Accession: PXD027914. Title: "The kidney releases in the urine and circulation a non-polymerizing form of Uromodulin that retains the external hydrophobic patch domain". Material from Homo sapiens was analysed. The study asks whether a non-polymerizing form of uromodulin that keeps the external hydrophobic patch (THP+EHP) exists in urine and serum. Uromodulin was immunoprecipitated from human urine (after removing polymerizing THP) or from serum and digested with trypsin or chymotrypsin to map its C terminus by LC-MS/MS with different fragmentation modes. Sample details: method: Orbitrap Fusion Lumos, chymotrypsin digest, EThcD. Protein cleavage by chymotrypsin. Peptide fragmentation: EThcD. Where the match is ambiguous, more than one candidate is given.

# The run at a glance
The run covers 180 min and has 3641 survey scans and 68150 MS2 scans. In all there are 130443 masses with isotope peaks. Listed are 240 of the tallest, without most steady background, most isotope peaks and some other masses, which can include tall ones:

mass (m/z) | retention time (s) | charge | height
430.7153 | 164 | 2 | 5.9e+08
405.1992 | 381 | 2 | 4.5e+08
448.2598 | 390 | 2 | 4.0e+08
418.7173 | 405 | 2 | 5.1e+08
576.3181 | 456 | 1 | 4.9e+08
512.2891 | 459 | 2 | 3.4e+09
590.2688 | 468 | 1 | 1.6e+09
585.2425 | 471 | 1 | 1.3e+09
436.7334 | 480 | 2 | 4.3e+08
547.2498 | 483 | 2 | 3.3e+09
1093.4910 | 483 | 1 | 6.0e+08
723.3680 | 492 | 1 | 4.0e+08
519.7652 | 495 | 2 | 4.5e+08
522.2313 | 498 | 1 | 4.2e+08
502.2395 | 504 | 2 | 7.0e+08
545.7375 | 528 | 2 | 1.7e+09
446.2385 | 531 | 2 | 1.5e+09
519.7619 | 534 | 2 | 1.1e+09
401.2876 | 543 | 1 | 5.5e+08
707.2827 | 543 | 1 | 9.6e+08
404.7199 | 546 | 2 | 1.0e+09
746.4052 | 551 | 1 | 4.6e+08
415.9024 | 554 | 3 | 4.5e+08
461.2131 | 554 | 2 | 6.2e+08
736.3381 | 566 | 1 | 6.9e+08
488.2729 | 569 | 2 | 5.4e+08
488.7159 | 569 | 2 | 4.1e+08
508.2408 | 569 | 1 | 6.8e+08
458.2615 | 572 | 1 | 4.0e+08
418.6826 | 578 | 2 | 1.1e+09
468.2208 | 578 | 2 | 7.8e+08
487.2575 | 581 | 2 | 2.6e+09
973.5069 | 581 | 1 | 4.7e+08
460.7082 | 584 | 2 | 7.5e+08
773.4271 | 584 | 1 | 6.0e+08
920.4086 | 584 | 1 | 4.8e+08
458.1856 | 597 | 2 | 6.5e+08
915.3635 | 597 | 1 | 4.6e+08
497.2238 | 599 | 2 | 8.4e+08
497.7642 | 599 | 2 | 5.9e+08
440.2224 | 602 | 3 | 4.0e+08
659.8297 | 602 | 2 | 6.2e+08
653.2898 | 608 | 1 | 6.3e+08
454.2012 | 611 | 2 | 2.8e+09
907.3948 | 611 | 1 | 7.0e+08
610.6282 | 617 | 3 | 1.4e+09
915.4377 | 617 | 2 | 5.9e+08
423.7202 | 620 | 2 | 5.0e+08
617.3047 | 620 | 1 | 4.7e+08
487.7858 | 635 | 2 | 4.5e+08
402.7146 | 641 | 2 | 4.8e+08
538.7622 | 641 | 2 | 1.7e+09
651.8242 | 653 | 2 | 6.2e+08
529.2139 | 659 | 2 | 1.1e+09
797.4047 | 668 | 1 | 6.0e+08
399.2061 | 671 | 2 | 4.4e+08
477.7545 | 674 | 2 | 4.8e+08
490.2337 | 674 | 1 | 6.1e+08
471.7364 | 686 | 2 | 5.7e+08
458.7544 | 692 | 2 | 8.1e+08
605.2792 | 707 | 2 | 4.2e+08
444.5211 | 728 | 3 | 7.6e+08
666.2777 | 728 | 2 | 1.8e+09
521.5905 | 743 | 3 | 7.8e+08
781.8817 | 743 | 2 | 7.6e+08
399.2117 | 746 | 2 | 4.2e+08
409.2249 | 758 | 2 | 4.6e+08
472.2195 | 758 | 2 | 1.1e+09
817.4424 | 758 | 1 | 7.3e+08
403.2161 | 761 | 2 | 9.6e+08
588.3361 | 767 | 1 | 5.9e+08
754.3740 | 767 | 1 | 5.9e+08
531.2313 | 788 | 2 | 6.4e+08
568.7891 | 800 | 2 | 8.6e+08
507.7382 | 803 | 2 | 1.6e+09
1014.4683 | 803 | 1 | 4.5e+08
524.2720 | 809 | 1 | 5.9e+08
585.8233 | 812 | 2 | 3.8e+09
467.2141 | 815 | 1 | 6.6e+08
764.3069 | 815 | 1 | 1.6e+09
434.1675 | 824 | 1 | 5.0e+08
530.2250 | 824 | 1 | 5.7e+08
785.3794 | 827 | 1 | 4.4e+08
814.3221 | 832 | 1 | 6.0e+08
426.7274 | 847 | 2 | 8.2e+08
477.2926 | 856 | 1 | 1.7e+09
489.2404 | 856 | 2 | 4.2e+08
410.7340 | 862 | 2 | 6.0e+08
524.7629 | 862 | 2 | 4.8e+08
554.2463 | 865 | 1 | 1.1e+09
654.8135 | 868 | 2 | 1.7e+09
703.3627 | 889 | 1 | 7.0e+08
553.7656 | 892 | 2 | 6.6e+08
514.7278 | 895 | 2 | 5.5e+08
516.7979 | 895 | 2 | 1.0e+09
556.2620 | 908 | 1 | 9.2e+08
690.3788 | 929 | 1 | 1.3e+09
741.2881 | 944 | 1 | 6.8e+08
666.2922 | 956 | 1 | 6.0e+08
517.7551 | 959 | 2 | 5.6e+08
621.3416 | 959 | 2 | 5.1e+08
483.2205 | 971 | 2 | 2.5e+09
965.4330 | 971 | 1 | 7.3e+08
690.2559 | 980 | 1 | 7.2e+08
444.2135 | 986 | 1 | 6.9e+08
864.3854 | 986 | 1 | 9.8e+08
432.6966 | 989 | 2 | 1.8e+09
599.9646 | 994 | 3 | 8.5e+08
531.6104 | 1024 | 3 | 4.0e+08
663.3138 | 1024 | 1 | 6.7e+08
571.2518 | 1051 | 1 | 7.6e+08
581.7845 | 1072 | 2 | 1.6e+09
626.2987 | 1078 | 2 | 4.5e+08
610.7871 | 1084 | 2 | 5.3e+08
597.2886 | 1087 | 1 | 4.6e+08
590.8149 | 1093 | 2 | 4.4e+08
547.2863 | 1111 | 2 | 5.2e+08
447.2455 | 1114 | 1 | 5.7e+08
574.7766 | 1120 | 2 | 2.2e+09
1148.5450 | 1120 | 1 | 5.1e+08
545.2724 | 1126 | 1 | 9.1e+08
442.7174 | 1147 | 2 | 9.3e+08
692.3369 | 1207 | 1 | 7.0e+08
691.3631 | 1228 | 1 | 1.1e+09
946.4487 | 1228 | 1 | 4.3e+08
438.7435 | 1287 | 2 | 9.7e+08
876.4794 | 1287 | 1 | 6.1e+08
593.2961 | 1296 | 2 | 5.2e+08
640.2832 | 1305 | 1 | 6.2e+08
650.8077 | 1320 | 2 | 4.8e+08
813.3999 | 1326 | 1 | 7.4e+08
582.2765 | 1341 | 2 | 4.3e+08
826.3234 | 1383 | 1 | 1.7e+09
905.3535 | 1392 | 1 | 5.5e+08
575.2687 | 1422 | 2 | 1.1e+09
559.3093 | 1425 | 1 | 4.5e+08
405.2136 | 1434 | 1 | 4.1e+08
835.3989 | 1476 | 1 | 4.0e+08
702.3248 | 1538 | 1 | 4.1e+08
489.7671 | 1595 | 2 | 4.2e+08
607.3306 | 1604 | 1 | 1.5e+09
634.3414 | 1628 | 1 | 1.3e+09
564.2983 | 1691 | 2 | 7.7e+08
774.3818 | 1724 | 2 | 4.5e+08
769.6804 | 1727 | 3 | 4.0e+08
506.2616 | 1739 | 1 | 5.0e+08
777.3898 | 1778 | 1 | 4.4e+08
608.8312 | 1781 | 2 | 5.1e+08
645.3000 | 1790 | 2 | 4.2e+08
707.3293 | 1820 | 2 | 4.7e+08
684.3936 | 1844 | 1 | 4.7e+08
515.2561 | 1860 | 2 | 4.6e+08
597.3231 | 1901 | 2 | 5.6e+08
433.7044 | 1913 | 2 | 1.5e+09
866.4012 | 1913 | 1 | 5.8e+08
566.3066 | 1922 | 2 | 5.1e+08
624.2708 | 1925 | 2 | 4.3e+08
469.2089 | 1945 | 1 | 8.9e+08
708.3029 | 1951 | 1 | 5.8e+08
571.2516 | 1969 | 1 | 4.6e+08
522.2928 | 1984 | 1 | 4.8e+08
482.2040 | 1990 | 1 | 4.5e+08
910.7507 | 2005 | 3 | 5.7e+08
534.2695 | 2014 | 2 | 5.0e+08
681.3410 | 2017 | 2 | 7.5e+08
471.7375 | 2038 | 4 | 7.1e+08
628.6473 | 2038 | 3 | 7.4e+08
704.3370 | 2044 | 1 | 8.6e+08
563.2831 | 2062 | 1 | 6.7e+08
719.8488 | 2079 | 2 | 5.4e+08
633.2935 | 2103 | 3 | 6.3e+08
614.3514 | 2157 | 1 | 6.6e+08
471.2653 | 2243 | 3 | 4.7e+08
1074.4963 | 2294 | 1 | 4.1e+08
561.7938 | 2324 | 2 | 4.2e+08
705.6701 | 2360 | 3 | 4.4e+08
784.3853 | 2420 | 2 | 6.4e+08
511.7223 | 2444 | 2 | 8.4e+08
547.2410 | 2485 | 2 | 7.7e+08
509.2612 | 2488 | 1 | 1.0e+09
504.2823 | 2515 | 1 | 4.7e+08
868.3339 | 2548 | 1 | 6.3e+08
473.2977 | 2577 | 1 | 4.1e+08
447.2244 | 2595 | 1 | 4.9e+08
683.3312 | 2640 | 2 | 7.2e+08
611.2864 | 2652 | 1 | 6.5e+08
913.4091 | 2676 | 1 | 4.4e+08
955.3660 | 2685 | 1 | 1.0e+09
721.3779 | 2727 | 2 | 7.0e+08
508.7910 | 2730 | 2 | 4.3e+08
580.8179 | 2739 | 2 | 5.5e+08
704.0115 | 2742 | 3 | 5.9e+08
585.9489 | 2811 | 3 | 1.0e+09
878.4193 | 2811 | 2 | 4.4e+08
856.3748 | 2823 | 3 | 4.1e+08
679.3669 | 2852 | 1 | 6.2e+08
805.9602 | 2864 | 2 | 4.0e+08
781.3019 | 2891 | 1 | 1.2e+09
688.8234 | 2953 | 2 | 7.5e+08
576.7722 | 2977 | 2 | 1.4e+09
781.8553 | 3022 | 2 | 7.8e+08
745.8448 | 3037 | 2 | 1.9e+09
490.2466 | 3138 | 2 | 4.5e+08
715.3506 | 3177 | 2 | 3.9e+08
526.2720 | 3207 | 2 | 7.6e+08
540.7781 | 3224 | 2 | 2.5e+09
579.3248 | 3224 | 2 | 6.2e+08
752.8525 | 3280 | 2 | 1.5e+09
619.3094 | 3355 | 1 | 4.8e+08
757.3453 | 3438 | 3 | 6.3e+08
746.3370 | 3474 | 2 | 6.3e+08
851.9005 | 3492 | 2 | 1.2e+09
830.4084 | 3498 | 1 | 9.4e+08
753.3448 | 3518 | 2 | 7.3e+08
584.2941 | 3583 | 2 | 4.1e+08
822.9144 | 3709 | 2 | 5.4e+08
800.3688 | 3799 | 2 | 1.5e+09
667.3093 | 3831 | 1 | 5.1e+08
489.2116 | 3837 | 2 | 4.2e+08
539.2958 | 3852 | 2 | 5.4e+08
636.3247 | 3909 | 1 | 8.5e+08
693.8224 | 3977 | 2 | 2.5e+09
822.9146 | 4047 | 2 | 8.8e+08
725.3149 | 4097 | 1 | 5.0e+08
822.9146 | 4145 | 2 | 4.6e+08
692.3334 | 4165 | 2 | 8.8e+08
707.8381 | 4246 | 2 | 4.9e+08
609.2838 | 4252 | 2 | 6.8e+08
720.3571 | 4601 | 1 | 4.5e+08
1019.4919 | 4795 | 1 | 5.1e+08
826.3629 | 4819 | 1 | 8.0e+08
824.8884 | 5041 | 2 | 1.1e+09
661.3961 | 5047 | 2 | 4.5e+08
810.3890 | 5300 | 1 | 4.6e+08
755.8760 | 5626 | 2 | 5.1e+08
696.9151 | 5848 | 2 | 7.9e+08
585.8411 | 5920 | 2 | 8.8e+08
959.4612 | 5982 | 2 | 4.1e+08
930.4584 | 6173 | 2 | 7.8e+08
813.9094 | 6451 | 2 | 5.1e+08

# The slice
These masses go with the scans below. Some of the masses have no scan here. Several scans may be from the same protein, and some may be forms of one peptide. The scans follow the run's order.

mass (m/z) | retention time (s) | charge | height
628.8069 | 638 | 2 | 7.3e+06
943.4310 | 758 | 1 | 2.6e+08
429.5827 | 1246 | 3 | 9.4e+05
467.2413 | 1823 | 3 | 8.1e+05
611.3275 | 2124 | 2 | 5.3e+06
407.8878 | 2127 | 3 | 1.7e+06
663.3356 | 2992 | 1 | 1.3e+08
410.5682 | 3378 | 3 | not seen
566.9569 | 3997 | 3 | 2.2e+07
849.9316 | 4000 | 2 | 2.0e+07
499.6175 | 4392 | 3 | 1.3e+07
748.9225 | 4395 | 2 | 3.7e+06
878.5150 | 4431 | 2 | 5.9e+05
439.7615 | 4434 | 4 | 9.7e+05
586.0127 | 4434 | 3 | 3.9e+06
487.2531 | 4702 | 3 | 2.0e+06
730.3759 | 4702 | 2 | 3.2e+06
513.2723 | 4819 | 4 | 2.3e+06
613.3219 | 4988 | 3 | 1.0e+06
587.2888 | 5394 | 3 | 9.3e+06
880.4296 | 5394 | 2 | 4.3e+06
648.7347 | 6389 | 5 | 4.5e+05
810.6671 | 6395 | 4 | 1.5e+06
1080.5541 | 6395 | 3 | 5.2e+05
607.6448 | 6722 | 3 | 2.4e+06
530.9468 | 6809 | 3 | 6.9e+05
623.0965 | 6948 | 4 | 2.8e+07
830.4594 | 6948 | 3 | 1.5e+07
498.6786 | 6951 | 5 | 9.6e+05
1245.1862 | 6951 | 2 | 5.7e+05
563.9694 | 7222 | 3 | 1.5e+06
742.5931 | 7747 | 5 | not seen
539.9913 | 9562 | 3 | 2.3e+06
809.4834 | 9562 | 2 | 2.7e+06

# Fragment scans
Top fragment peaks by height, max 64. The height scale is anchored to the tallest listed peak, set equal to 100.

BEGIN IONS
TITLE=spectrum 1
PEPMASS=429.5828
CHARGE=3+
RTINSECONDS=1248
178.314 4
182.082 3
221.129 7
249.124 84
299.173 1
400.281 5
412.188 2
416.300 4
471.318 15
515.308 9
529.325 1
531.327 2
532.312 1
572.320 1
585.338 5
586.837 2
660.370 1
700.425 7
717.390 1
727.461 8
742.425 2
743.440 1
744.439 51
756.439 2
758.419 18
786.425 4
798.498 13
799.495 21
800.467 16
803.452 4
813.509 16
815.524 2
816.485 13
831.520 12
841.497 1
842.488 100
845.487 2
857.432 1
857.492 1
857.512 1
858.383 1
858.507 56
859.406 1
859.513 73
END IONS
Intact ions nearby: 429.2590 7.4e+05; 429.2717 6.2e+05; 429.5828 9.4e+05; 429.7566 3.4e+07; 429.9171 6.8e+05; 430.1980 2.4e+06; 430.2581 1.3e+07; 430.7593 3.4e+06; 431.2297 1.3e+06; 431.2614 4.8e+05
Ranked matches:
- VEKGTQGKIVDL | 90%
Protein: Alpha-1-antitrypsin (SERPINA1, P01009)
Matched peaks: 756.439: z7, 857.492: z8, 532.312: c5, 660.370: c6, 717.390: c7, 845.487: c8, 529.325: c10++, 586.837: c11++, 585.338: y11-H2O++

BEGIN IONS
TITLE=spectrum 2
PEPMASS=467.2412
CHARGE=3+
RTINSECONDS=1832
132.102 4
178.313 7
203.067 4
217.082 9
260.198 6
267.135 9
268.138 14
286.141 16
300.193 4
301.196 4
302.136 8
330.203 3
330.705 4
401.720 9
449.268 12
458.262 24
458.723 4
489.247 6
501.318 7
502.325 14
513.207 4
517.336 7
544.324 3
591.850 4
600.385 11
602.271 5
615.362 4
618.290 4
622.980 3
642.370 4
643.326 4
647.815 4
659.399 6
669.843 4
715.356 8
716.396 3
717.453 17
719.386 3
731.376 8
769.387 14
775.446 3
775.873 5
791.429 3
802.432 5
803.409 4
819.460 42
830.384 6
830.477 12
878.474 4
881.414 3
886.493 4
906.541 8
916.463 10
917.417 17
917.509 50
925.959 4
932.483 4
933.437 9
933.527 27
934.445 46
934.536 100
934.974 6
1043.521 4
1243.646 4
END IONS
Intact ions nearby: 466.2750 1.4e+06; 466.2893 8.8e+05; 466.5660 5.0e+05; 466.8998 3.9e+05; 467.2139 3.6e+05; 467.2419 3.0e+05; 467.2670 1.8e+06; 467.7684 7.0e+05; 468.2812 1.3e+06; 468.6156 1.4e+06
Ranked matches:
- SLGTKADTHDEIL | 90%
Protein: Alpha-1-antitrypsin (SERPINA1, P01009)
Matched peaks: 132.102: y1, 791.429: c8, 1043.521: c10, 643.326: c12++

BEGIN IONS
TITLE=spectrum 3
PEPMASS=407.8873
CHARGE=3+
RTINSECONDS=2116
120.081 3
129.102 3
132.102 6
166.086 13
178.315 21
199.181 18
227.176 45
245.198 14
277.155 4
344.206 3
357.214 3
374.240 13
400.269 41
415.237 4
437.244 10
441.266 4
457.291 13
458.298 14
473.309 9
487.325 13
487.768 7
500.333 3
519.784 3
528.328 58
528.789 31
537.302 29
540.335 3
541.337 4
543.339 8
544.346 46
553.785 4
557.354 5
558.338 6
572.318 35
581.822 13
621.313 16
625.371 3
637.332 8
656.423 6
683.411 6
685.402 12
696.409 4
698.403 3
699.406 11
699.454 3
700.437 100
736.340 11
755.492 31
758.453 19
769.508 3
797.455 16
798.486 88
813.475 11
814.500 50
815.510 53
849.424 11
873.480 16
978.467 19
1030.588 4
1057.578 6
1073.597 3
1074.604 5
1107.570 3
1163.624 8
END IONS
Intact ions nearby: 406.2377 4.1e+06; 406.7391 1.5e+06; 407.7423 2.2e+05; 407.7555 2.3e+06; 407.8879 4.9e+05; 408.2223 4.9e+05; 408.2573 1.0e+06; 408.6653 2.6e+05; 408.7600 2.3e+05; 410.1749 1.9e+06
Ranked matches:
- VKELDRDTVF | 99%
Protein: Alpha-1-antitrypsin (SERPINA1, P01009)
Matched peaks: 166.086: y1, 637.332: y5, 621.313: z5, 736.340: z6, 849.424: z7, 978.467: z8, 553.785: z9++, 357.214: b3, 528.789: b9++, 245.198: c2, 374.240: c3, 487.325: c4, 758.453: c6, 873.480: c7, 437.244: c7++, 487.768: c8++, 1073.597: c9, 537.302: c9++, 1107.570: z9+H, 519.784: b9-H2O++, 120.081: Imm-F

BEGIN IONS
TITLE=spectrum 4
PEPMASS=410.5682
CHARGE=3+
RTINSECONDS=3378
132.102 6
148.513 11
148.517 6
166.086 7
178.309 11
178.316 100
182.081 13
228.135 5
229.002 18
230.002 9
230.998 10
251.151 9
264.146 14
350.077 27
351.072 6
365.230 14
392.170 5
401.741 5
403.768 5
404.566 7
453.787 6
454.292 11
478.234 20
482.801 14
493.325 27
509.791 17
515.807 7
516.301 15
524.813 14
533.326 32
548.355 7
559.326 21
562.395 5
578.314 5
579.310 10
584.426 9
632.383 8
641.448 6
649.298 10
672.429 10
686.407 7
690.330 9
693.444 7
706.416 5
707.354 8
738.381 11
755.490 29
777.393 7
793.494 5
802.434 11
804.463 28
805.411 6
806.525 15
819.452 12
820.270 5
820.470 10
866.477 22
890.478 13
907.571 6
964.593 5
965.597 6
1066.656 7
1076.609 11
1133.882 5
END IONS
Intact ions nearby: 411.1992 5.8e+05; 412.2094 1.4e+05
Ranked matches:
- HLPKLSITGTY | 99%
Protein: Alpha-1-antitrypsin (SERPINA1, P01009)
Matched peaks: 182.081: y1, 738.381: z7, 866.477: z8, 1076.609: z10, 251.151: b2, 524.813: b10++, 365.230: c3, 493.325: c4, 693.444: c6, 806.525: c7, 403.768: c7++, 907.571: c8, 454.292: c8++, 964.593: c9, 482.801: c9++, 533.326: c10++, 515.807: b10-H2O++, 516.301: b10-NH3++, 404.566: prec-H2O+++, 965.597: c9 isotope

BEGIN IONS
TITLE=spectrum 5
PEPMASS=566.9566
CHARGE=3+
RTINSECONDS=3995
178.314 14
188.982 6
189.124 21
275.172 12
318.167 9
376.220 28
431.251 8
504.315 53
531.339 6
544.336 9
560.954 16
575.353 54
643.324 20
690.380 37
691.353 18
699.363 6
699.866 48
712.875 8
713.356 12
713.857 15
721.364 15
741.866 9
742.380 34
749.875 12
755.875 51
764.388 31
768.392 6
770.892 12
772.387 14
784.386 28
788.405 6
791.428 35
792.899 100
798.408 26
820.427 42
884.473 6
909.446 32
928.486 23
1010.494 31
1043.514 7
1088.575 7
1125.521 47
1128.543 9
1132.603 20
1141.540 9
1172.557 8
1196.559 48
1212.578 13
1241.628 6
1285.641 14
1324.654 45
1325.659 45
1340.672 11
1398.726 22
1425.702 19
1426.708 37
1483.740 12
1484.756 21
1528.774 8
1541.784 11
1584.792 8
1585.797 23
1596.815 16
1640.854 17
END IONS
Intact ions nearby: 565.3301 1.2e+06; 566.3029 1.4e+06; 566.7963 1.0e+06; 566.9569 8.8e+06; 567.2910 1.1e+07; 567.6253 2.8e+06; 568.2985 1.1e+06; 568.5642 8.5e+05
Compared with scan 2, this peptide measures about 299.15 Da heavier. Shared peaks include that scan's c8, c10 and c12++. Moved by the same mass: scan 2's y1 to 431.251 (y4 here).
Ranked matches:
- SLGTKADTHDEILEGL | 99%
Protein: Alpha-1-antitrypsin (SERPINA1, P01009)
Matched peaks: 189.124: y2, 318.167: y3, 431.251: y4, 544.336: y5, 788.405: y7, 1141.540: y10, 1212.578: y11, 1340.672: y12, 721.364: y13++, 749.875: y14++, 772.387: z7, 909.446: z8, 1010.494: z9, 1125.521: z10, 1196.559: z11, 1324.654: z12, 1425.702: z13, 713.356: z13++, 741.866: z14++, 798.408: z15++, 691.353: b13++, 755.875: b14++, 784.386: b15++, 275.172: c3, 376.220: c4, 504.315: c5, 575.353: c6, 690.380: c7, 791.428: c8, 928.486: c9, 1043.514: c10, 1172.557: c11, 1285.641: c12, 643.324: c12++, 1398.726: c13, 699.866: c13++, 764.388: c14++, 1584.792: c15, 792.899: c15++, 1325.659: z12+H, 1426.708: z13+H, 1483.740: z14+H, 1596.815: z15+H, 560.954: prec-H2O+++, 713.857: z13++ isotope, 1484.756: z14+H isotope

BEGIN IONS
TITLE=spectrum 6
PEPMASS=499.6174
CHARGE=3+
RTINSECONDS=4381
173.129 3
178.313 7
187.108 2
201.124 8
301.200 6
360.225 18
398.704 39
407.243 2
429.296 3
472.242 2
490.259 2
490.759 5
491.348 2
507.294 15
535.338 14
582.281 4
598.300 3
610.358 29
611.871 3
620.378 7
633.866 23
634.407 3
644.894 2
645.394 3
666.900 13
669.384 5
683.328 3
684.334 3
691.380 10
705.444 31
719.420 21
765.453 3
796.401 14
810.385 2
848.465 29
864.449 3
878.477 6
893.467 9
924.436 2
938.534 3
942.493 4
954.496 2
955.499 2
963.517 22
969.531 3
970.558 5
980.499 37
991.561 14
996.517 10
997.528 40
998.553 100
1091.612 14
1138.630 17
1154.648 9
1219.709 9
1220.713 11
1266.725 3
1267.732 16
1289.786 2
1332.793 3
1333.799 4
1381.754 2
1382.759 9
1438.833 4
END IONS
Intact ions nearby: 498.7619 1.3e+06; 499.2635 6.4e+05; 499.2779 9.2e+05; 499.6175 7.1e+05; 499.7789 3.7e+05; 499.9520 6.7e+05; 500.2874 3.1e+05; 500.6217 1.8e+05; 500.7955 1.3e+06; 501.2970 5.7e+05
Ranked matches:
- VDKFLEDVKKLY | 99%
Protein: Alpha-1-antitrypsin (SERPINA1, P01009)
Matched peaks: 765.453: y6, 1154.648: y9, 407.243: z3, 535.338: z4, 634.407: z5, 878.477: z7, 991.561: z8, 1138.630: z9, 1266.725: z10, 633.866: z10++, 1381.754: z11, 691.380: z11++, 360.225: c3, 507.294: c4, 620.378: c5, 864.449: c7, 963.517: c8, 1091.612: c9, 1219.709: c10, 610.358: c10++, 1332.793: c11, 666.900: c11++, 1267.732: z10+H, 1382.759: z11+H, 187.108: a2, 472.242: internal-EDVK, 1220.713: c10 isotope, 1333.799: c11 isotope

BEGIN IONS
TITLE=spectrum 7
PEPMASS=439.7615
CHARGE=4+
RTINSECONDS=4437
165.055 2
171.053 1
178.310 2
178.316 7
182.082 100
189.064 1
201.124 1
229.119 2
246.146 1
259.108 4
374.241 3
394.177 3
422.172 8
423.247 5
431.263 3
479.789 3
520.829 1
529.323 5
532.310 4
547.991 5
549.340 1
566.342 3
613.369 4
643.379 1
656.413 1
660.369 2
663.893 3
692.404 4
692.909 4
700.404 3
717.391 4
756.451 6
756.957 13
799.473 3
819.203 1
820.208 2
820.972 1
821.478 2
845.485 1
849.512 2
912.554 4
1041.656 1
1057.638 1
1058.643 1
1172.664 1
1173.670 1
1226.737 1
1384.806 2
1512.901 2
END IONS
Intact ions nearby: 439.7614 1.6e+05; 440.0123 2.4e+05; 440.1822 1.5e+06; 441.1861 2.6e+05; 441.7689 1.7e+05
Compared with scan 1, this peptide measures about 469.29 Da heavier. Recurring here: that scan's c5, c6, c7, c8 and c10++. Shifted by that mass, divided by the ion's charge: scan 1's c11++ to 821.478 (c15++ here).
Ranked matches:
- VEKGTQGKIVDLVKEL | 99%
Protein: Alpha-1-antitrypsin (SERPINA1, P01009)
Matched peaks: 700.404: z6, 799.473: z7, 912.554: z8, 520.829: z9++, 549.340: z10++, 613.369: z11++, 663.893: z12++, 692.404: z13++, 756.451: z14++, 820.972: z15++, 229.119: b2, 246.146: c2, 374.241: c3, 431.263: c4, 532.310: c5, 660.369: c6, 717.391: c7, 845.485: c8, 423.247: c8++, 479.789: c9++, 1057.638: c10, 529.323: c10++, 1172.664: c11, 643.379: c12++, 692.909: c13++, 1512.901: c14, 756.957: c14++, 821.478: c15++, 547.991: c15+++, 1041.656: z9+H, 1226.737: z11+H, 1384.806: z13+H, 201.124: a2, 1058.643: c10 isotope, 1173.670: c11 isotope

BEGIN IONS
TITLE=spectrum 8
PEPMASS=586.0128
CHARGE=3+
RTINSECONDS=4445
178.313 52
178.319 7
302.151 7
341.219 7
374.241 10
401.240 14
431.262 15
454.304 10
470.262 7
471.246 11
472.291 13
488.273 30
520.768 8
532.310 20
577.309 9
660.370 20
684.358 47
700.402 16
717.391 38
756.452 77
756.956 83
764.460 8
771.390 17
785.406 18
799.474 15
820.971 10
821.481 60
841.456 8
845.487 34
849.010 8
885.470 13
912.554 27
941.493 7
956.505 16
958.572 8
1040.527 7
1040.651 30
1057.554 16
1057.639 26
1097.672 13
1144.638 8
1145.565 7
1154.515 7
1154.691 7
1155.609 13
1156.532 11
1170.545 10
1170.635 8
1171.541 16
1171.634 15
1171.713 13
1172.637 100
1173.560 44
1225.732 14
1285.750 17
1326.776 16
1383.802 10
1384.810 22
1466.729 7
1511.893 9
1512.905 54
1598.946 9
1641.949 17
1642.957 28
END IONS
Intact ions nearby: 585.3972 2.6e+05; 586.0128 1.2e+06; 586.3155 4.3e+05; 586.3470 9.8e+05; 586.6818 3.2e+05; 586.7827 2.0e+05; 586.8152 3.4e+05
Same neutral mass as scan 7, at another charge and at about the same time. The peaks in common include that scan's c14, c14++, c15++, z6, z7, z8, z14++ and z15++.
Ranked matches:
- VEKGTQGKIVDLVKEL | 99%
Protein: Alpha-1-antitrypsin (SERPINA1, P01009)
Matched peaks: 764.460: y14++, 472.291: z4, 700.402: z6, 799.474: z7, 912.554: z8, 1040.651: z9, 1097.672: z10, 1225.732: z11, 1326.776: z12, 1383.802: z13, 1511.893: z14, 756.452: z14++, 820.971: z15++, 374.241: c3, 431.262: c4, 532.310: c5, 660.370: c6, 717.391: c7, 845.487: c8, 958.572: c9, 1057.639: c10, 1285.750: c12, 1384.810: c13, 1512.905: c14, 756.956: c14++, 1641.949: c15, 821.481: c15++, 1642.957: c15 isotope

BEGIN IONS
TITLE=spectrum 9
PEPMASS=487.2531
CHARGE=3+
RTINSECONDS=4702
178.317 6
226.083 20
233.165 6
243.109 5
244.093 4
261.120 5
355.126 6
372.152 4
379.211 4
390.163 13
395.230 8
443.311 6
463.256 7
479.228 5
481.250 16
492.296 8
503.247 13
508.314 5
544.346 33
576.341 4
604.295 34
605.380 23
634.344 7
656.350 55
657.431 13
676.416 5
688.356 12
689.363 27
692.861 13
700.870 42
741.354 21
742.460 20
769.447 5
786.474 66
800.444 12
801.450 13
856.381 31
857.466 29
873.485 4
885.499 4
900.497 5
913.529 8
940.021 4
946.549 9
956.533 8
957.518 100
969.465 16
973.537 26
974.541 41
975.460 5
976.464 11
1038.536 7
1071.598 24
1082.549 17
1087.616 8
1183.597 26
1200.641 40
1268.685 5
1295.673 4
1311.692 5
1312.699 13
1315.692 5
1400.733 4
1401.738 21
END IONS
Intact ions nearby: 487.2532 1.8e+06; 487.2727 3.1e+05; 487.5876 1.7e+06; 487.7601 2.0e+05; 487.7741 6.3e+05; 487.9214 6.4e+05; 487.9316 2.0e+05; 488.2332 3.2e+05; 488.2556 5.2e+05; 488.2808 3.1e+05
Ranked matches:
- ENELTHDIITKF | 99%
Protein: Alpha-1-antitrypsin (SERPINA1, P01009)
Matched peaks: 395.230: y3, 508.314: y4, 873.485: y7, 974.541: y8, 1087.616: y9, 379.211: z3, 492.296: z4, 605.380: z5, 857.466: z7, 1071.598: z9, 1200.641: z10, 244.093: b2, 261.120: c2, 390.163: c3, 503.247: c4, 604.295: c5, 741.354: c6, 856.381: c7, 969.465: c8, 1082.549: c9, 1183.597: c10, 1311.692: c11, 656.350: c11++, 1312.699: y11-H2O, 1315.692: z11+H, 226.083: b2-H2O, 355.126: b3-H2O, 481.250: prec-H2O+++

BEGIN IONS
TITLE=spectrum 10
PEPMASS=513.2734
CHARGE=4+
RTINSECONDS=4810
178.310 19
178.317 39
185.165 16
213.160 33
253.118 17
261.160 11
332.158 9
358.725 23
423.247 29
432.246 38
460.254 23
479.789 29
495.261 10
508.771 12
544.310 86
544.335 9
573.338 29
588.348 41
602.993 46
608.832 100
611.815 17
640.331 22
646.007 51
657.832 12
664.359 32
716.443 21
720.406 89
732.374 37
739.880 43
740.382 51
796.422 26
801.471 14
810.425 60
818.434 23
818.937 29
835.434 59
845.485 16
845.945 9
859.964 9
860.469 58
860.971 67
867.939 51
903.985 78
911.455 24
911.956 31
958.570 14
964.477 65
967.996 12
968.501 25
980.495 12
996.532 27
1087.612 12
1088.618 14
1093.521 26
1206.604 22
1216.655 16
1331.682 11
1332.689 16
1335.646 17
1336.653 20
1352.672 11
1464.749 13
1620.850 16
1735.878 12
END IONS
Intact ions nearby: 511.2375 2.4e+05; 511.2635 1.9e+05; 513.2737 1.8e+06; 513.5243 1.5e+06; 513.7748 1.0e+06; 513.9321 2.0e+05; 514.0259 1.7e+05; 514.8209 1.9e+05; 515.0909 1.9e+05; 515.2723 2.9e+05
Ranked matches:
- VISDRKELEEDFIKSEL | 99%
Protein: Coactosin-like protein (COTL1, Q14019)
Matched peaks: 980.495: y8, 611.815: y10++, 740.382: y12++, 818.434: y13++, 332.158: z3, 460.254: z4, 573.338: z5, 720.406: z6, 835.434: z7, 964.477: z8, 1093.521: z9, 1206.604: z10, 1335.646: z11, 732.374: z12++, 810.425: z13++, 867.939: z14++, 911.455: z15++, 967.996: z16++, 213.160: b2, 657.832: b11++, 640.331: b16+++, 432.246: c4, 588.348: c5, 716.443: c6, 358.725: c6++, 845.485: c7, 423.247: c7++, 958.570: c8, 479.789: c8++, 1087.612: c9, 544.310: c9++, 1216.655: c10, 608.832: c10++, 1331.682: c11, 739.880: c12++, 796.422: c13++, 860.469: c14++, 903.985: c15++, 602.993: c15+++, 968.501: c16++, 646.007: c16+++, 1336.653: z11+H, 1464.749: z12+H, 1620.850: z13+H, 1735.878: z14+H, 185.165: a2, 508.771: prec-H2O++++, 261.160: internal-FI, 818.937: y13++ isotope, 860.971: c14++ isotope, 911.956: z15++ isotope, 1088.618: c9 isotope, 1332.689: c11 isotope

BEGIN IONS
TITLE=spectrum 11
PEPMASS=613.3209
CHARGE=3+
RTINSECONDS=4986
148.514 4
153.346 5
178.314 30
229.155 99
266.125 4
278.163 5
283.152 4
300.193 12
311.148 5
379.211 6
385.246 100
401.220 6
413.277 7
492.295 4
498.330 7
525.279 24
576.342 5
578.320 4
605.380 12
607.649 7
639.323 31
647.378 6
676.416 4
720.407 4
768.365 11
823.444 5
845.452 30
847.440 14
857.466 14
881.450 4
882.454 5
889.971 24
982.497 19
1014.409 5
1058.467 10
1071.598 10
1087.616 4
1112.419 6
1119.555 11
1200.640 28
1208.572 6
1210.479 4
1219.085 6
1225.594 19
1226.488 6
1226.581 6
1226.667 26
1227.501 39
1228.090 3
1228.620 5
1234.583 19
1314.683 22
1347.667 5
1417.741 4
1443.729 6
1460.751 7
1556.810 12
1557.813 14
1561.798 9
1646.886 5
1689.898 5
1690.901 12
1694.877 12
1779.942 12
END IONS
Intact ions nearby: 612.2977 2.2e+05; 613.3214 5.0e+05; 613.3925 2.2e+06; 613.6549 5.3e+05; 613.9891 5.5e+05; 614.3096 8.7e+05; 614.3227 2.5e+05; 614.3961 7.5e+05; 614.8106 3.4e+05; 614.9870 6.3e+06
Compared with scan 9, this peptide measures about 378.20 Da heavier. Shared peaks include scan 9's y9, z4, z5, z7, z9 and z10. Moved by the same mass: that scan's c2 to 639.323 (c5 here), c3 to 768.365 (c6 here), c4 to 881.450 (c7 here), c5 to 982.497 (c8 here), c6 to 1119.555 (c9 here).
Ranked matches:
- QHLENELTHDIITKF | 99%
Protein: Alpha-1-antitrypsin (SERPINA1, P01009)
Matched peaks: 1087.616: y9, 278.163: z2, 492.295: z4, 605.380: z5, 720.407: z6, 857.466: z7, 1071.598: z9, 1200.640: z10, 1314.683: z11, 1556.810: z13, 847.440: z14++, 266.125: b2, 379.211: b3, 1443.729: b12, 283.152: c2, 525.279: c4, 639.323: c5, 768.365: c6, 881.450: c7, 982.497: c8, 1119.555: c9, 1234.583: c10, 1347.667: c11, 1460.751: c12, 1561.798: c13, 1689.898: c14, 845.452: c14++, 1557.813: z13+H, 1694.877: z14+H, 607.649: prec-NH3+++

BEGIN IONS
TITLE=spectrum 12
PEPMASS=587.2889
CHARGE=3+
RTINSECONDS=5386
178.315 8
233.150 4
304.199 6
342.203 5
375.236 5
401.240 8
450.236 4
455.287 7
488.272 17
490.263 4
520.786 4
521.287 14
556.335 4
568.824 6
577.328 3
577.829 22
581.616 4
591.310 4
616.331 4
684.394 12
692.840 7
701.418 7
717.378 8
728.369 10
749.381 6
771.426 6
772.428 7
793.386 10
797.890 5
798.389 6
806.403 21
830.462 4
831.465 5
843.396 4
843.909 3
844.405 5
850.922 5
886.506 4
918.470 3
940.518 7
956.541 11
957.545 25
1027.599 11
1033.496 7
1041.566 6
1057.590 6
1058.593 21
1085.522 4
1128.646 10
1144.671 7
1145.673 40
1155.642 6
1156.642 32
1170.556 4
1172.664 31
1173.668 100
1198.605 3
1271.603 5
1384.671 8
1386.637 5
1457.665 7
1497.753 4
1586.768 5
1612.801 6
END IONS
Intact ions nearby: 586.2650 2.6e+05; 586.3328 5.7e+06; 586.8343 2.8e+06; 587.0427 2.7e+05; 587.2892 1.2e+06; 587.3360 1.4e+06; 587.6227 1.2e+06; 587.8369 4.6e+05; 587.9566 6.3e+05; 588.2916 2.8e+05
Ranked matches:
- GTKADTHDEILEGLNF | 99%
Protein: Alpha-1-antitrypsin (SERPINA1, P01009)
Matched peaks: 450.236: y4, 918.470: z8, 1033.496: z9, 1170.556: z10, 1271.603: z11, 1386.637: z12, 1457.665: z13, 793.386: z14++, 843.909: z15++, 797.890: b15++, 304.199: c3, 375.236: c4, 490.263: c5, 591.310: c6, 728.369: c7, 843.396: c8, 1085.522: c10, 1198.605: c11, 1384.671: c13, 692.840: c13++, 1497.753: c14, 749.381: c14++, 806.403: c15++, 1586.768: z14+H, 581.616: prec-NH3+++, 798.389: b15++ isotope, 844.405: z15++ isotope

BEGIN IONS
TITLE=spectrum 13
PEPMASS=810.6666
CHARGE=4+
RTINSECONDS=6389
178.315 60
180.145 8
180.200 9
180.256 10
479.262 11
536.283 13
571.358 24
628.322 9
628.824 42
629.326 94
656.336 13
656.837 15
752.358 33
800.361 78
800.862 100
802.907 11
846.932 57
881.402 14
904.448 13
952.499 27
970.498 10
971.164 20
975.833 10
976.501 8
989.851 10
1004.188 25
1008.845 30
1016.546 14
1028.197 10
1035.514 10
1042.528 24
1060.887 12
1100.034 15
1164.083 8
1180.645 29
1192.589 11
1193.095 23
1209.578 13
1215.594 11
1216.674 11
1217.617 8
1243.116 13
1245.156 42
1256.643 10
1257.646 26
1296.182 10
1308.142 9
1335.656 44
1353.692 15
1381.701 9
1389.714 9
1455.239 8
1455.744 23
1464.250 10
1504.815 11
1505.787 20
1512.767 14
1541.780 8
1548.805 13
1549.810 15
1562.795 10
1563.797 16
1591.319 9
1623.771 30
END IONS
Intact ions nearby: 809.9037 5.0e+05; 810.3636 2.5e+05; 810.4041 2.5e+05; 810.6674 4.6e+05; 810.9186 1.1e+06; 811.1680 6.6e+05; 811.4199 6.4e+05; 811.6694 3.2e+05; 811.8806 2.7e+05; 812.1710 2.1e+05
Ranked matches:
- TVNFGDTEEAKKQINDYVEKGTQGKIVDL | 99%
Protein: Alpha-1-antitrypsin (SERPINA1, P01009)
Matched peaks: 1389.714: y25++, 975.833: y26+++, 571.358: z5, 1548.805: z14, 952.499: z17++, 1016.546: z18++, 1180.645: z21++, 1245.156: z22++, 1381.701: z25++, 1455.239: z26++, 970.498: z26+++, 479.262: c4, 536.283: c5, 752.358: c7, 881.402: c8, 1209.578: c11, 846.932: c15++, 904.448: c16++, 1035.514: c18++, 1100.034: c19++, 1164.083: c20++, 1192.589: c21++, 1243.116: c22++, 1335.656: c24++, 971.164: c26+++, 1505.787: c27++, 1004.188: c27+++, 1042.528: c28+++, 1549.810: z14+H, 1193.095: c21++ isotope, 1455.744: z26++ isotope

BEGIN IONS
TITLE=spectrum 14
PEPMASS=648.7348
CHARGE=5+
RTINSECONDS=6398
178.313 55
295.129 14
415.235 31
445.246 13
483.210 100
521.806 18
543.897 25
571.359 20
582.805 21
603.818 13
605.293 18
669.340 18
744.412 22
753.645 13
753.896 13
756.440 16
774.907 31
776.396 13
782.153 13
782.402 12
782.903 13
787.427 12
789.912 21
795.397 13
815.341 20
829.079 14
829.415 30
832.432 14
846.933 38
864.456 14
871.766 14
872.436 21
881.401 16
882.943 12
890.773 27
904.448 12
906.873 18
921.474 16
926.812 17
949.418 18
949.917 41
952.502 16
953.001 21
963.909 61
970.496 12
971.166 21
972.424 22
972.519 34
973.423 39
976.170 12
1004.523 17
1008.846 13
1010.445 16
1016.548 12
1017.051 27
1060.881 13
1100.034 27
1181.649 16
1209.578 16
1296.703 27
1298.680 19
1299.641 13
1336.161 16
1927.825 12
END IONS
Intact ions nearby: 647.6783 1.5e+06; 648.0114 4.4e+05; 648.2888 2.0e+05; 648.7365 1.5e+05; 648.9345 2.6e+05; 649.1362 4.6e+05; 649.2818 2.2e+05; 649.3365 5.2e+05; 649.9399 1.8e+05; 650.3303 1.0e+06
Same neutral mass as scan 13, at another charge and at about the same time. Shared peaks include scan 13's c15++, c16++, c19++, c26+++, z5, z17++, z18++ and z26+++.
Ranked matches:
- TVNFGDTEEAKKQINDYVEKGTQGKIVDL | 99%
Protein: Alpha-1-antitrypsin (SERPINA1, P01009)
Matched peaks: 926.812: y25+++, 571.359: z5, 756.440: z7, 521.806: z10++, 774.907: z14++, 952.502: z17++, 1016.548: z18++, 744.412: z20+++, 787.427: z21+++, 921.474: z25+++, 970.496: z26+++, 881.401: c8, 1010.445: c9, 1209.578: c11, 605.293: c11++, 669.340: c12++, 789.912: c14++, 846.933: c15++, 904.448: c16++, 1100.034: c19++, 776.396: c20+++, 795.397: c21+++, 829.079: c22+++, 871.766: c23+++, 890.773: c24+++, 971.166: c26+++, 829.415: b15-H2O++, 953.001: z17++ isotope, 1017.051: z18++ isotope

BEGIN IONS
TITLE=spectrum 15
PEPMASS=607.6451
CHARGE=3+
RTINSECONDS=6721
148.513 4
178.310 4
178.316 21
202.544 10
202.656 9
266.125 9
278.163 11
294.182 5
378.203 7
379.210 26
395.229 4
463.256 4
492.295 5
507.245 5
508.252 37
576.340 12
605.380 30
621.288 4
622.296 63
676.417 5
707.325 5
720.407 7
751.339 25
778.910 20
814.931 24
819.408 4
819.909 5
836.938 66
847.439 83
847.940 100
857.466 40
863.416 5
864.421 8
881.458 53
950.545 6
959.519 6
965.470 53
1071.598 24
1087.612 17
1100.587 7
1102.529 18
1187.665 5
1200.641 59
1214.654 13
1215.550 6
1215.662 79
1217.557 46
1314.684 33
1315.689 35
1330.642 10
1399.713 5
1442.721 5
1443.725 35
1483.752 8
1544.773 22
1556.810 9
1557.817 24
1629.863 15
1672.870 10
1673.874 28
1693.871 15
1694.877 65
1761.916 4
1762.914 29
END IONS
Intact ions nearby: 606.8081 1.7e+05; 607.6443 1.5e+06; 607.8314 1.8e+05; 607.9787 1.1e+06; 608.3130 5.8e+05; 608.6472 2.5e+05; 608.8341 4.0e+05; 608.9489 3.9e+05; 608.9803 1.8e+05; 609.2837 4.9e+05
Compared with scan 11, the neutral mass is about 17.03 Da lighter. Shared peaks include scan 11's z5, z6, z7, z9, z10, z11, z13 and z14++. Moved by the same mass: that scan's c2 to 266.125, c4 to 508.252, c5 to 622.296, c6 to 751.339, c7 to 864.421.
Ranked matches:
- [Gln->pyro-Glu]-QHLENELTHDIITKF | 99%
Protein: Alpha-1-antitrypsin (SERPINA1, P01009)
Matched peaks: 294.182: y2, 395.229: y3, 1087.612: y9, 278.163: z2, 492.295: z4, 605.380: z5, 720.407: z6, 857.466: z7, 1071.598: z9, 1200.641: z10, 1314.684: z11, 1556.810: z13, 778.910: z13++, 1693.871: z14, 847.439: z14++, 266.125: c2, 379.210: c3, 508.252: c4, 622.296: c5, 751.339: c6, 864.421: c7, 965.470: c8, 1102.529: c9, 1217.557: c10, 1330.642: c11, 1443.725: c12, 1544.773: c13, 1672.870: c14, 836.938: c14++, 378.203: y3-NH3, 1442.721: y12-NH3, 959.519: z8+H, 1315.689: z11+H, 1557.817: z13+H, 1694.877: z14+H, 819.909: b14-NH3++, 507.245: c4-H, 621.288: c5-H, 863.416: c7-H, 847.940: z14++ isotope

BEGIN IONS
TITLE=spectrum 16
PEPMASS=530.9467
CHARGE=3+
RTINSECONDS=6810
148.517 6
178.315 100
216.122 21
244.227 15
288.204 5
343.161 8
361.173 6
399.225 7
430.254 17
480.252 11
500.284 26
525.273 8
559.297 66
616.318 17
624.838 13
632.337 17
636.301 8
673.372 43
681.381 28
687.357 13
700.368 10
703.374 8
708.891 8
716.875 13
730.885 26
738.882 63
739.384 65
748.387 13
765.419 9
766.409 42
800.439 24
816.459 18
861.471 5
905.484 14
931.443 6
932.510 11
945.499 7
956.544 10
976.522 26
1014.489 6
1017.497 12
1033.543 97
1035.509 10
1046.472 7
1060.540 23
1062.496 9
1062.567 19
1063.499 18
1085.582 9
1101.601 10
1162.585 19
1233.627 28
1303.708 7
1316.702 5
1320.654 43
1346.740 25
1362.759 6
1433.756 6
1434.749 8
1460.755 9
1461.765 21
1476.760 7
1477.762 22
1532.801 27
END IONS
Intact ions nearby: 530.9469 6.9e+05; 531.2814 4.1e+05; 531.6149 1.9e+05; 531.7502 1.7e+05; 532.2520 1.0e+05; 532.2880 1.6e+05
Ranked matches:
- NDIFERIAGEASRL | 99%
Protein: Histone H2B type 1-D (H2BC5, P58876) (or a close relative)
Matched peaks: 288.204: y2, 632.337: y6, 703.374: y7, 816.459: y8, 1101.601: y10, 624.838: y11++, 681.381: y12++, 430.254: z4, 559.297: z5, 616.318: z6, 687.357: z7, 800.439: z8, 956.544: z9, 1085.582: z10, 673.372: z12++, 1460.755: z13, 730.885: z13++, 343.161: b3, 480.252: b8++, 636.301: c5, 905.484: c7, 976.522: c8, 1033.543: c9, 1162.585: c10, 1233.627: c11, 1320.654: c12, 1346.740: z12+H, 1461.765: z13+H, 525.273: prec-NH3+++

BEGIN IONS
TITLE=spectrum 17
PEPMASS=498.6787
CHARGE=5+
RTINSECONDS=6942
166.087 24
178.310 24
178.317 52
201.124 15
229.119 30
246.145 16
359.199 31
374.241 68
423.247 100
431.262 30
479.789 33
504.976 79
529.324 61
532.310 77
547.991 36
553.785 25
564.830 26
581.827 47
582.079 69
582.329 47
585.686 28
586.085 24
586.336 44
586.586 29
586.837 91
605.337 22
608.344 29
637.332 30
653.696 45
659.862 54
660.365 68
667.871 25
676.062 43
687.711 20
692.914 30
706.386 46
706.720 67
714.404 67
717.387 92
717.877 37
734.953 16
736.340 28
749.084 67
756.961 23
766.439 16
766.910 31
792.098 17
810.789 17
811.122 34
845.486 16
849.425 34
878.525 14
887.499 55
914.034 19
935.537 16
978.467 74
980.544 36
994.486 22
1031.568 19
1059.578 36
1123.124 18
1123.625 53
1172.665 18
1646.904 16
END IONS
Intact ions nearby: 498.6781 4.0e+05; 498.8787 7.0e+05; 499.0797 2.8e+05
Against scan 7, this peptide measures about 733.34 Da heavier. The peaks in common include scan 7's c8, c8++, c9++, c10++, c11, c13++, c14++ and c15+++. Shifted by that mass, divided by the ion's charge: scan 7's z9++ to 887.499 (z15++ here), z14++ to 1123.124 (z20++ here).
Ranked matches:
- VEKGTQGKIVDLVKELDRDTVF | 99%
Protein: Alpha-1-antitrypsin (SERPINA1, P01009)
Matched peaks: 166.087: y1, 637.332: y5, 994.486: y8, 667.871: y11++, 736.340: z6, 849.425: z7, 978.467: z8, 553.785: z9++, 659.862: z11++, 766.910: z13++, 887.499: z15++, 653.696: z17+++, 706.386: z19+++, 1123.124: z20++, 749.084: z20+++, 792.098: z21+++, 229.119: b2, 246.145: c2, 374.241: c3, 431.262: c4, 532.310: c5, 660.365: c6, 717.387: c7, 359.199: c7++, 845.486: c8, 423.247: c8++, 479.789: c9++, 529.324: c10++, 1172.665: c11, 586.837: c11++, 692.914: c13++, 756.961: c14++, 504.976: c14+++, 547.991: c15+++, 585.686: c16+++, 935.537: c17++, 676.062: c18+++, 714.404: c19+++, 1646.904: z14+H, 201.124: a2, 706.720: z19+++ isotope

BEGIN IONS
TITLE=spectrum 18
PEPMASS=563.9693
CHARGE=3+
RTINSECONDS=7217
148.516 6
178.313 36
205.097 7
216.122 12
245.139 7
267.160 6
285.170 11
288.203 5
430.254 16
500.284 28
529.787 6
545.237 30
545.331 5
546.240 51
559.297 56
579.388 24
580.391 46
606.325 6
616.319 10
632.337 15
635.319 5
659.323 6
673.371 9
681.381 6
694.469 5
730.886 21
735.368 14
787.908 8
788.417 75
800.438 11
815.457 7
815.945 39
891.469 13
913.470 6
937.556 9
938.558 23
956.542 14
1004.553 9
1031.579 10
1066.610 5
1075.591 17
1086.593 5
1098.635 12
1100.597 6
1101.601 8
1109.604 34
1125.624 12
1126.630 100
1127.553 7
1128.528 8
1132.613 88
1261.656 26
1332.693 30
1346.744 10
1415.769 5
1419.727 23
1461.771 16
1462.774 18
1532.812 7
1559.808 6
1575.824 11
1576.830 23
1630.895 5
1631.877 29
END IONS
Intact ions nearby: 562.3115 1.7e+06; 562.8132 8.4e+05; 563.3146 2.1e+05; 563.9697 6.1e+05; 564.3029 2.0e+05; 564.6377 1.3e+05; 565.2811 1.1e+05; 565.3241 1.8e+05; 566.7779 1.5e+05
Relative to scan 16, this peptide measures about 99.07 Da heavier. Shared peaks include that scan's y12++, z4, z5, z6, z8, z9, z12++ and z13++. Shifted by that mass, divided by the ion's charge: that scan's b8++ to 529.787 (b9++ here), c5 to 735.368 (c6 here), c7 to 1004.553 (c8 here), c8 to 1075.591 (c9 here), c9 to 1132.613 (c10 here).
Ranked matches:
- VNDIFERIAGEASRL | 99%
Protein: Histone H2B type 1-D (H2BC5, P58876) (or a close relative)
Matched peaks: 288.203: y2, 632.337: y6, 1101.601: y10, 681.381: y12++, 430.254: z4, 559.297: z5, 616.319: z6, 800.438: z8, 956.542: z9, 673.371: z12++, 730.886: z13++, 787.908: z14++, 529.787: b9++, 606.325: c5, 735.368: c6, 891.469: c7, 1004.553: c8, 1075.591: c9, 1132.613: c10, 1261.656: c11, 1332.693: c12, 1419.727: c13, 1575.824: c14, 788.417: c14++, 1086.593: z10+H, 1346.744: z12+H, 1461.771: z13+H, 1462.774: z13+H isotope

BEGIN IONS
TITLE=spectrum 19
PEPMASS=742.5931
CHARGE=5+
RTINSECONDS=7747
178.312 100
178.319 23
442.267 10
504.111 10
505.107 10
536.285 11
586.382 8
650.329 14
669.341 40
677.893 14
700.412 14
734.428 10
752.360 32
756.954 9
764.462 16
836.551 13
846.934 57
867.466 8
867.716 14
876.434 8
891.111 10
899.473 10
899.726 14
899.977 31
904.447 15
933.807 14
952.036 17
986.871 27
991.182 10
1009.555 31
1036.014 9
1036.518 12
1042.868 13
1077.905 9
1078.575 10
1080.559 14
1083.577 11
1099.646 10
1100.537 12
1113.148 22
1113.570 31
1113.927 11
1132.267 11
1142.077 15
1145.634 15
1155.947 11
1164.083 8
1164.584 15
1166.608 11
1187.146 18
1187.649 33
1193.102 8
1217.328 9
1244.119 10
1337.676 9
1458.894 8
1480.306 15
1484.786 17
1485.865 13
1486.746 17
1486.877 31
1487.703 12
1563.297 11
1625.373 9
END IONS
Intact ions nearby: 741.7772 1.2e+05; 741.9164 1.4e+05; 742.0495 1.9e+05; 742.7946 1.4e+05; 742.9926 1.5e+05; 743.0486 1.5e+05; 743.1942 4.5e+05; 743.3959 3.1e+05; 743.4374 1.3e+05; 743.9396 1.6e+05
Against scan 14, this peptide measures about 469.29 Da heavier. The peaks in common include that scan's c12++, c15++ and c16++. Shifted by that mass, divided by the ion's charge: that scan's z14++ to 1009.555 (z18++ here), z17++ to 1187.146 (z21++ here), z25+++ to 1077.905 (z29+++ here).
Ranked matches:
- TVNFGDTEEAKKQINDYVEKGTQGKIVDLVKEL | 90%
Protein: Alpha-1-antitrypsin (SERPINA1, P01009)
Matched peaks: 764.462: y14++, 1132.267: y30+++, 952.036: z17++, 1009.555: z18++, 1187.146: z21++, 986.871: z26+++, 1077.905: z29+++, 536.285: c5, 752.360: c7, 1337.676: c12, 669.341: c12++, 846.934: c15++, 904.447: c16++, 1164.083: c20++, 1563.297: c28++, 1155.947: c31+++, 586.382: z5+H, 1164.584: c20++ isotope, 1187.649: z21++ isotope

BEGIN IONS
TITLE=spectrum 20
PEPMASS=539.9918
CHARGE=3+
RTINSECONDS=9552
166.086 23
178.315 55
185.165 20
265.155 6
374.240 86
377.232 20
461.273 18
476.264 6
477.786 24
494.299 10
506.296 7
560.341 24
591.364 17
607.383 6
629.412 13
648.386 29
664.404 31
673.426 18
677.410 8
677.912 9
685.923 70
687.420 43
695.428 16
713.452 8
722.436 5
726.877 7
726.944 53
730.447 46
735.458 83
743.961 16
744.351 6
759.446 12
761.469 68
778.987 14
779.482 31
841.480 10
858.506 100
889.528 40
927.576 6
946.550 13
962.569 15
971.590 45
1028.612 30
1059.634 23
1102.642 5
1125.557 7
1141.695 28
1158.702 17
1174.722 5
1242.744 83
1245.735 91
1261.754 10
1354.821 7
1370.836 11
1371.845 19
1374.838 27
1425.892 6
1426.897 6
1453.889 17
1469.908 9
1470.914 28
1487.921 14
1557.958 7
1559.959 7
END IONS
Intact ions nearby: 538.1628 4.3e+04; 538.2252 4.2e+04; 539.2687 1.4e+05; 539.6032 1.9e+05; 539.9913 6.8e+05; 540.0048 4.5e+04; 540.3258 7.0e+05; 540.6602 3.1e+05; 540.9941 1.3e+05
Ranked matches:
- DLKSVLGQLGITKVF | 99%
Protein: Alpha-1-antitrypsin (SERPINA1, P01009)
Matched peaks: 166.086: y1, 265.155: y2, 494.299: y4, 607.383: y5, 664.404: y6, 962.569: y9, 1174.722: y11, 1261.754: y12, 695.428: y13++, 377.232: z3, 591.364: z5, 648.386: z6, 761.469: z7, 889.528: z8, 946.550: z9, 1059.634: z10, 1158.702: z11, 1245.735: z12, 687.420: z13++, 743.961: z14++, 841.480: b8, 477.786: b9++, 506.296: b10++, 677.410: b13++, 726.944: b14++, 374.240: c3, 461.273: c4, 560.341: c5, 673.426: c6, 730.447: c7, 858.506: c8, 971.590: c9, 1028.612: c10, 1141.695: c11, 1242.744: c12, 1370.836: c13, 685.923: c13++, 1469.908: c14, 735.458: c14++, 1371.845: y13-H2O, 1374.838: z13+H, 1487.921: z14+H, 677.912: b13++ isotope

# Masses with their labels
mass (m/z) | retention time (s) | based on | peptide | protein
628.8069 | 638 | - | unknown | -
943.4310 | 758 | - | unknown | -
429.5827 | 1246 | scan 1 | VEKGTQGKIVDL | SERPINA1
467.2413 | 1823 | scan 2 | SLGTKADTHDEIL | SERPINA1
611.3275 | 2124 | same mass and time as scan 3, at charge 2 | VKELDRDTVF | SERPINA1
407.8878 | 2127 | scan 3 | VKELDRDTVF | SERPINA1
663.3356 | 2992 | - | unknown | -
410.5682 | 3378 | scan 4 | HLPKLSITGTY | SERPINA1
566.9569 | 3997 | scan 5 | SLGTKADTHDEILEGL | SERPINA1
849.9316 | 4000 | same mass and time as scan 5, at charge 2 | SLGTKADTHDEILEGL | SERPINA1
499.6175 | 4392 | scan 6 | VDKFLEDVKKLY | SERPINA1
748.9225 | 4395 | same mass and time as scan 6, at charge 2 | VDKFLEDVKKLY | SERPINA1
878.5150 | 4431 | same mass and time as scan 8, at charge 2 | VEKGTQGKIVDLVKEL | SERPINA1
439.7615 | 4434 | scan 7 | VEKGTQGKIVDLVKEL | SERPINA1
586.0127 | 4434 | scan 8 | VEKGTQGKIVDLVKEL | SERPINA1
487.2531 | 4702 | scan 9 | ENELTHDIITKF | SERPINA1
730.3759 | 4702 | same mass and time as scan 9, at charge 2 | ENELTHDIITKF | SERPINA1
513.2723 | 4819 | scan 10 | VISDRKELEEDFIKSEL | COTL1
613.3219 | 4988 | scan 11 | QHLENELTHDIITKF | SERPINA1
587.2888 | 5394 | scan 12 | GTKADTHDEILEGLNF | SERPINA1
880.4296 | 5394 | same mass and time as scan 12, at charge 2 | GTKADTHDEILEGLNF | SERPINA1
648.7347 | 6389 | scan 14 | TVNFGDTEEAKKQINDYVEKGTQGKIVDL | SERPINA1
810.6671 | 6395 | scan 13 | TVNFGDTEEAKKQINDYVEKGTQGKIVDL | SERPINA1
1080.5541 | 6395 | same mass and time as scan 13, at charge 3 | TVNFGDTEEAKKQINDYVEKGTQGKIVDL | SERPINA1
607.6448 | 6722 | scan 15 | [Gln->pyro-Glu]-QHLENELTHDIITKF | SERPINA1
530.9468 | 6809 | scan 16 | NDIFERIAGEASRL | H2BC5 (or a close relative)
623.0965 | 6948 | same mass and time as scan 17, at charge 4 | VEKGTQGKIVDLVKELDRDTVF | SERPINA1
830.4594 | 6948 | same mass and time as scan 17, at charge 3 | VEKGTQGKIVDLVKELDRDTVF | SERPINA1
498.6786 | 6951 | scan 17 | VEKGTQGKIVDLVKELDRDTVF | SERPINA1
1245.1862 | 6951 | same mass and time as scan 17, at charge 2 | VEKGTQGKIVDLVKELDRDTVF | SERPINA1
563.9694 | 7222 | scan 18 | VNDIFERIAGEASRL | H2BC5 (or a close relative)
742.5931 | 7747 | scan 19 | TVNFGDTEEAKKQINDYVEKGTQGKIVDLVKEL | SERPINA1
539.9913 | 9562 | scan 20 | DLKSVLGQLGITKVF | SERPINA1
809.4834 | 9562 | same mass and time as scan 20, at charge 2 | DLKSVLGQLGITKVF | SERPINA1

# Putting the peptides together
- Scans 1, 2, 3, 4, 5, 6, 7, 8, 9, 11, 12, 13, 14, 15, 17, 19 and 20: 14 peptides of Alpha-1-antitrypsin (SERPINA1, P01009). These scans cover residues 89-106, 151-162, 168-206, 285-299 and 311-336 of its 418 residues.
- Scans 16 and 18: 2 peptides of Histone H2B type 1-D (H2BC5, P58876). These scans cover residues 67-81 of its 126 residues. Each could also come from a close relative.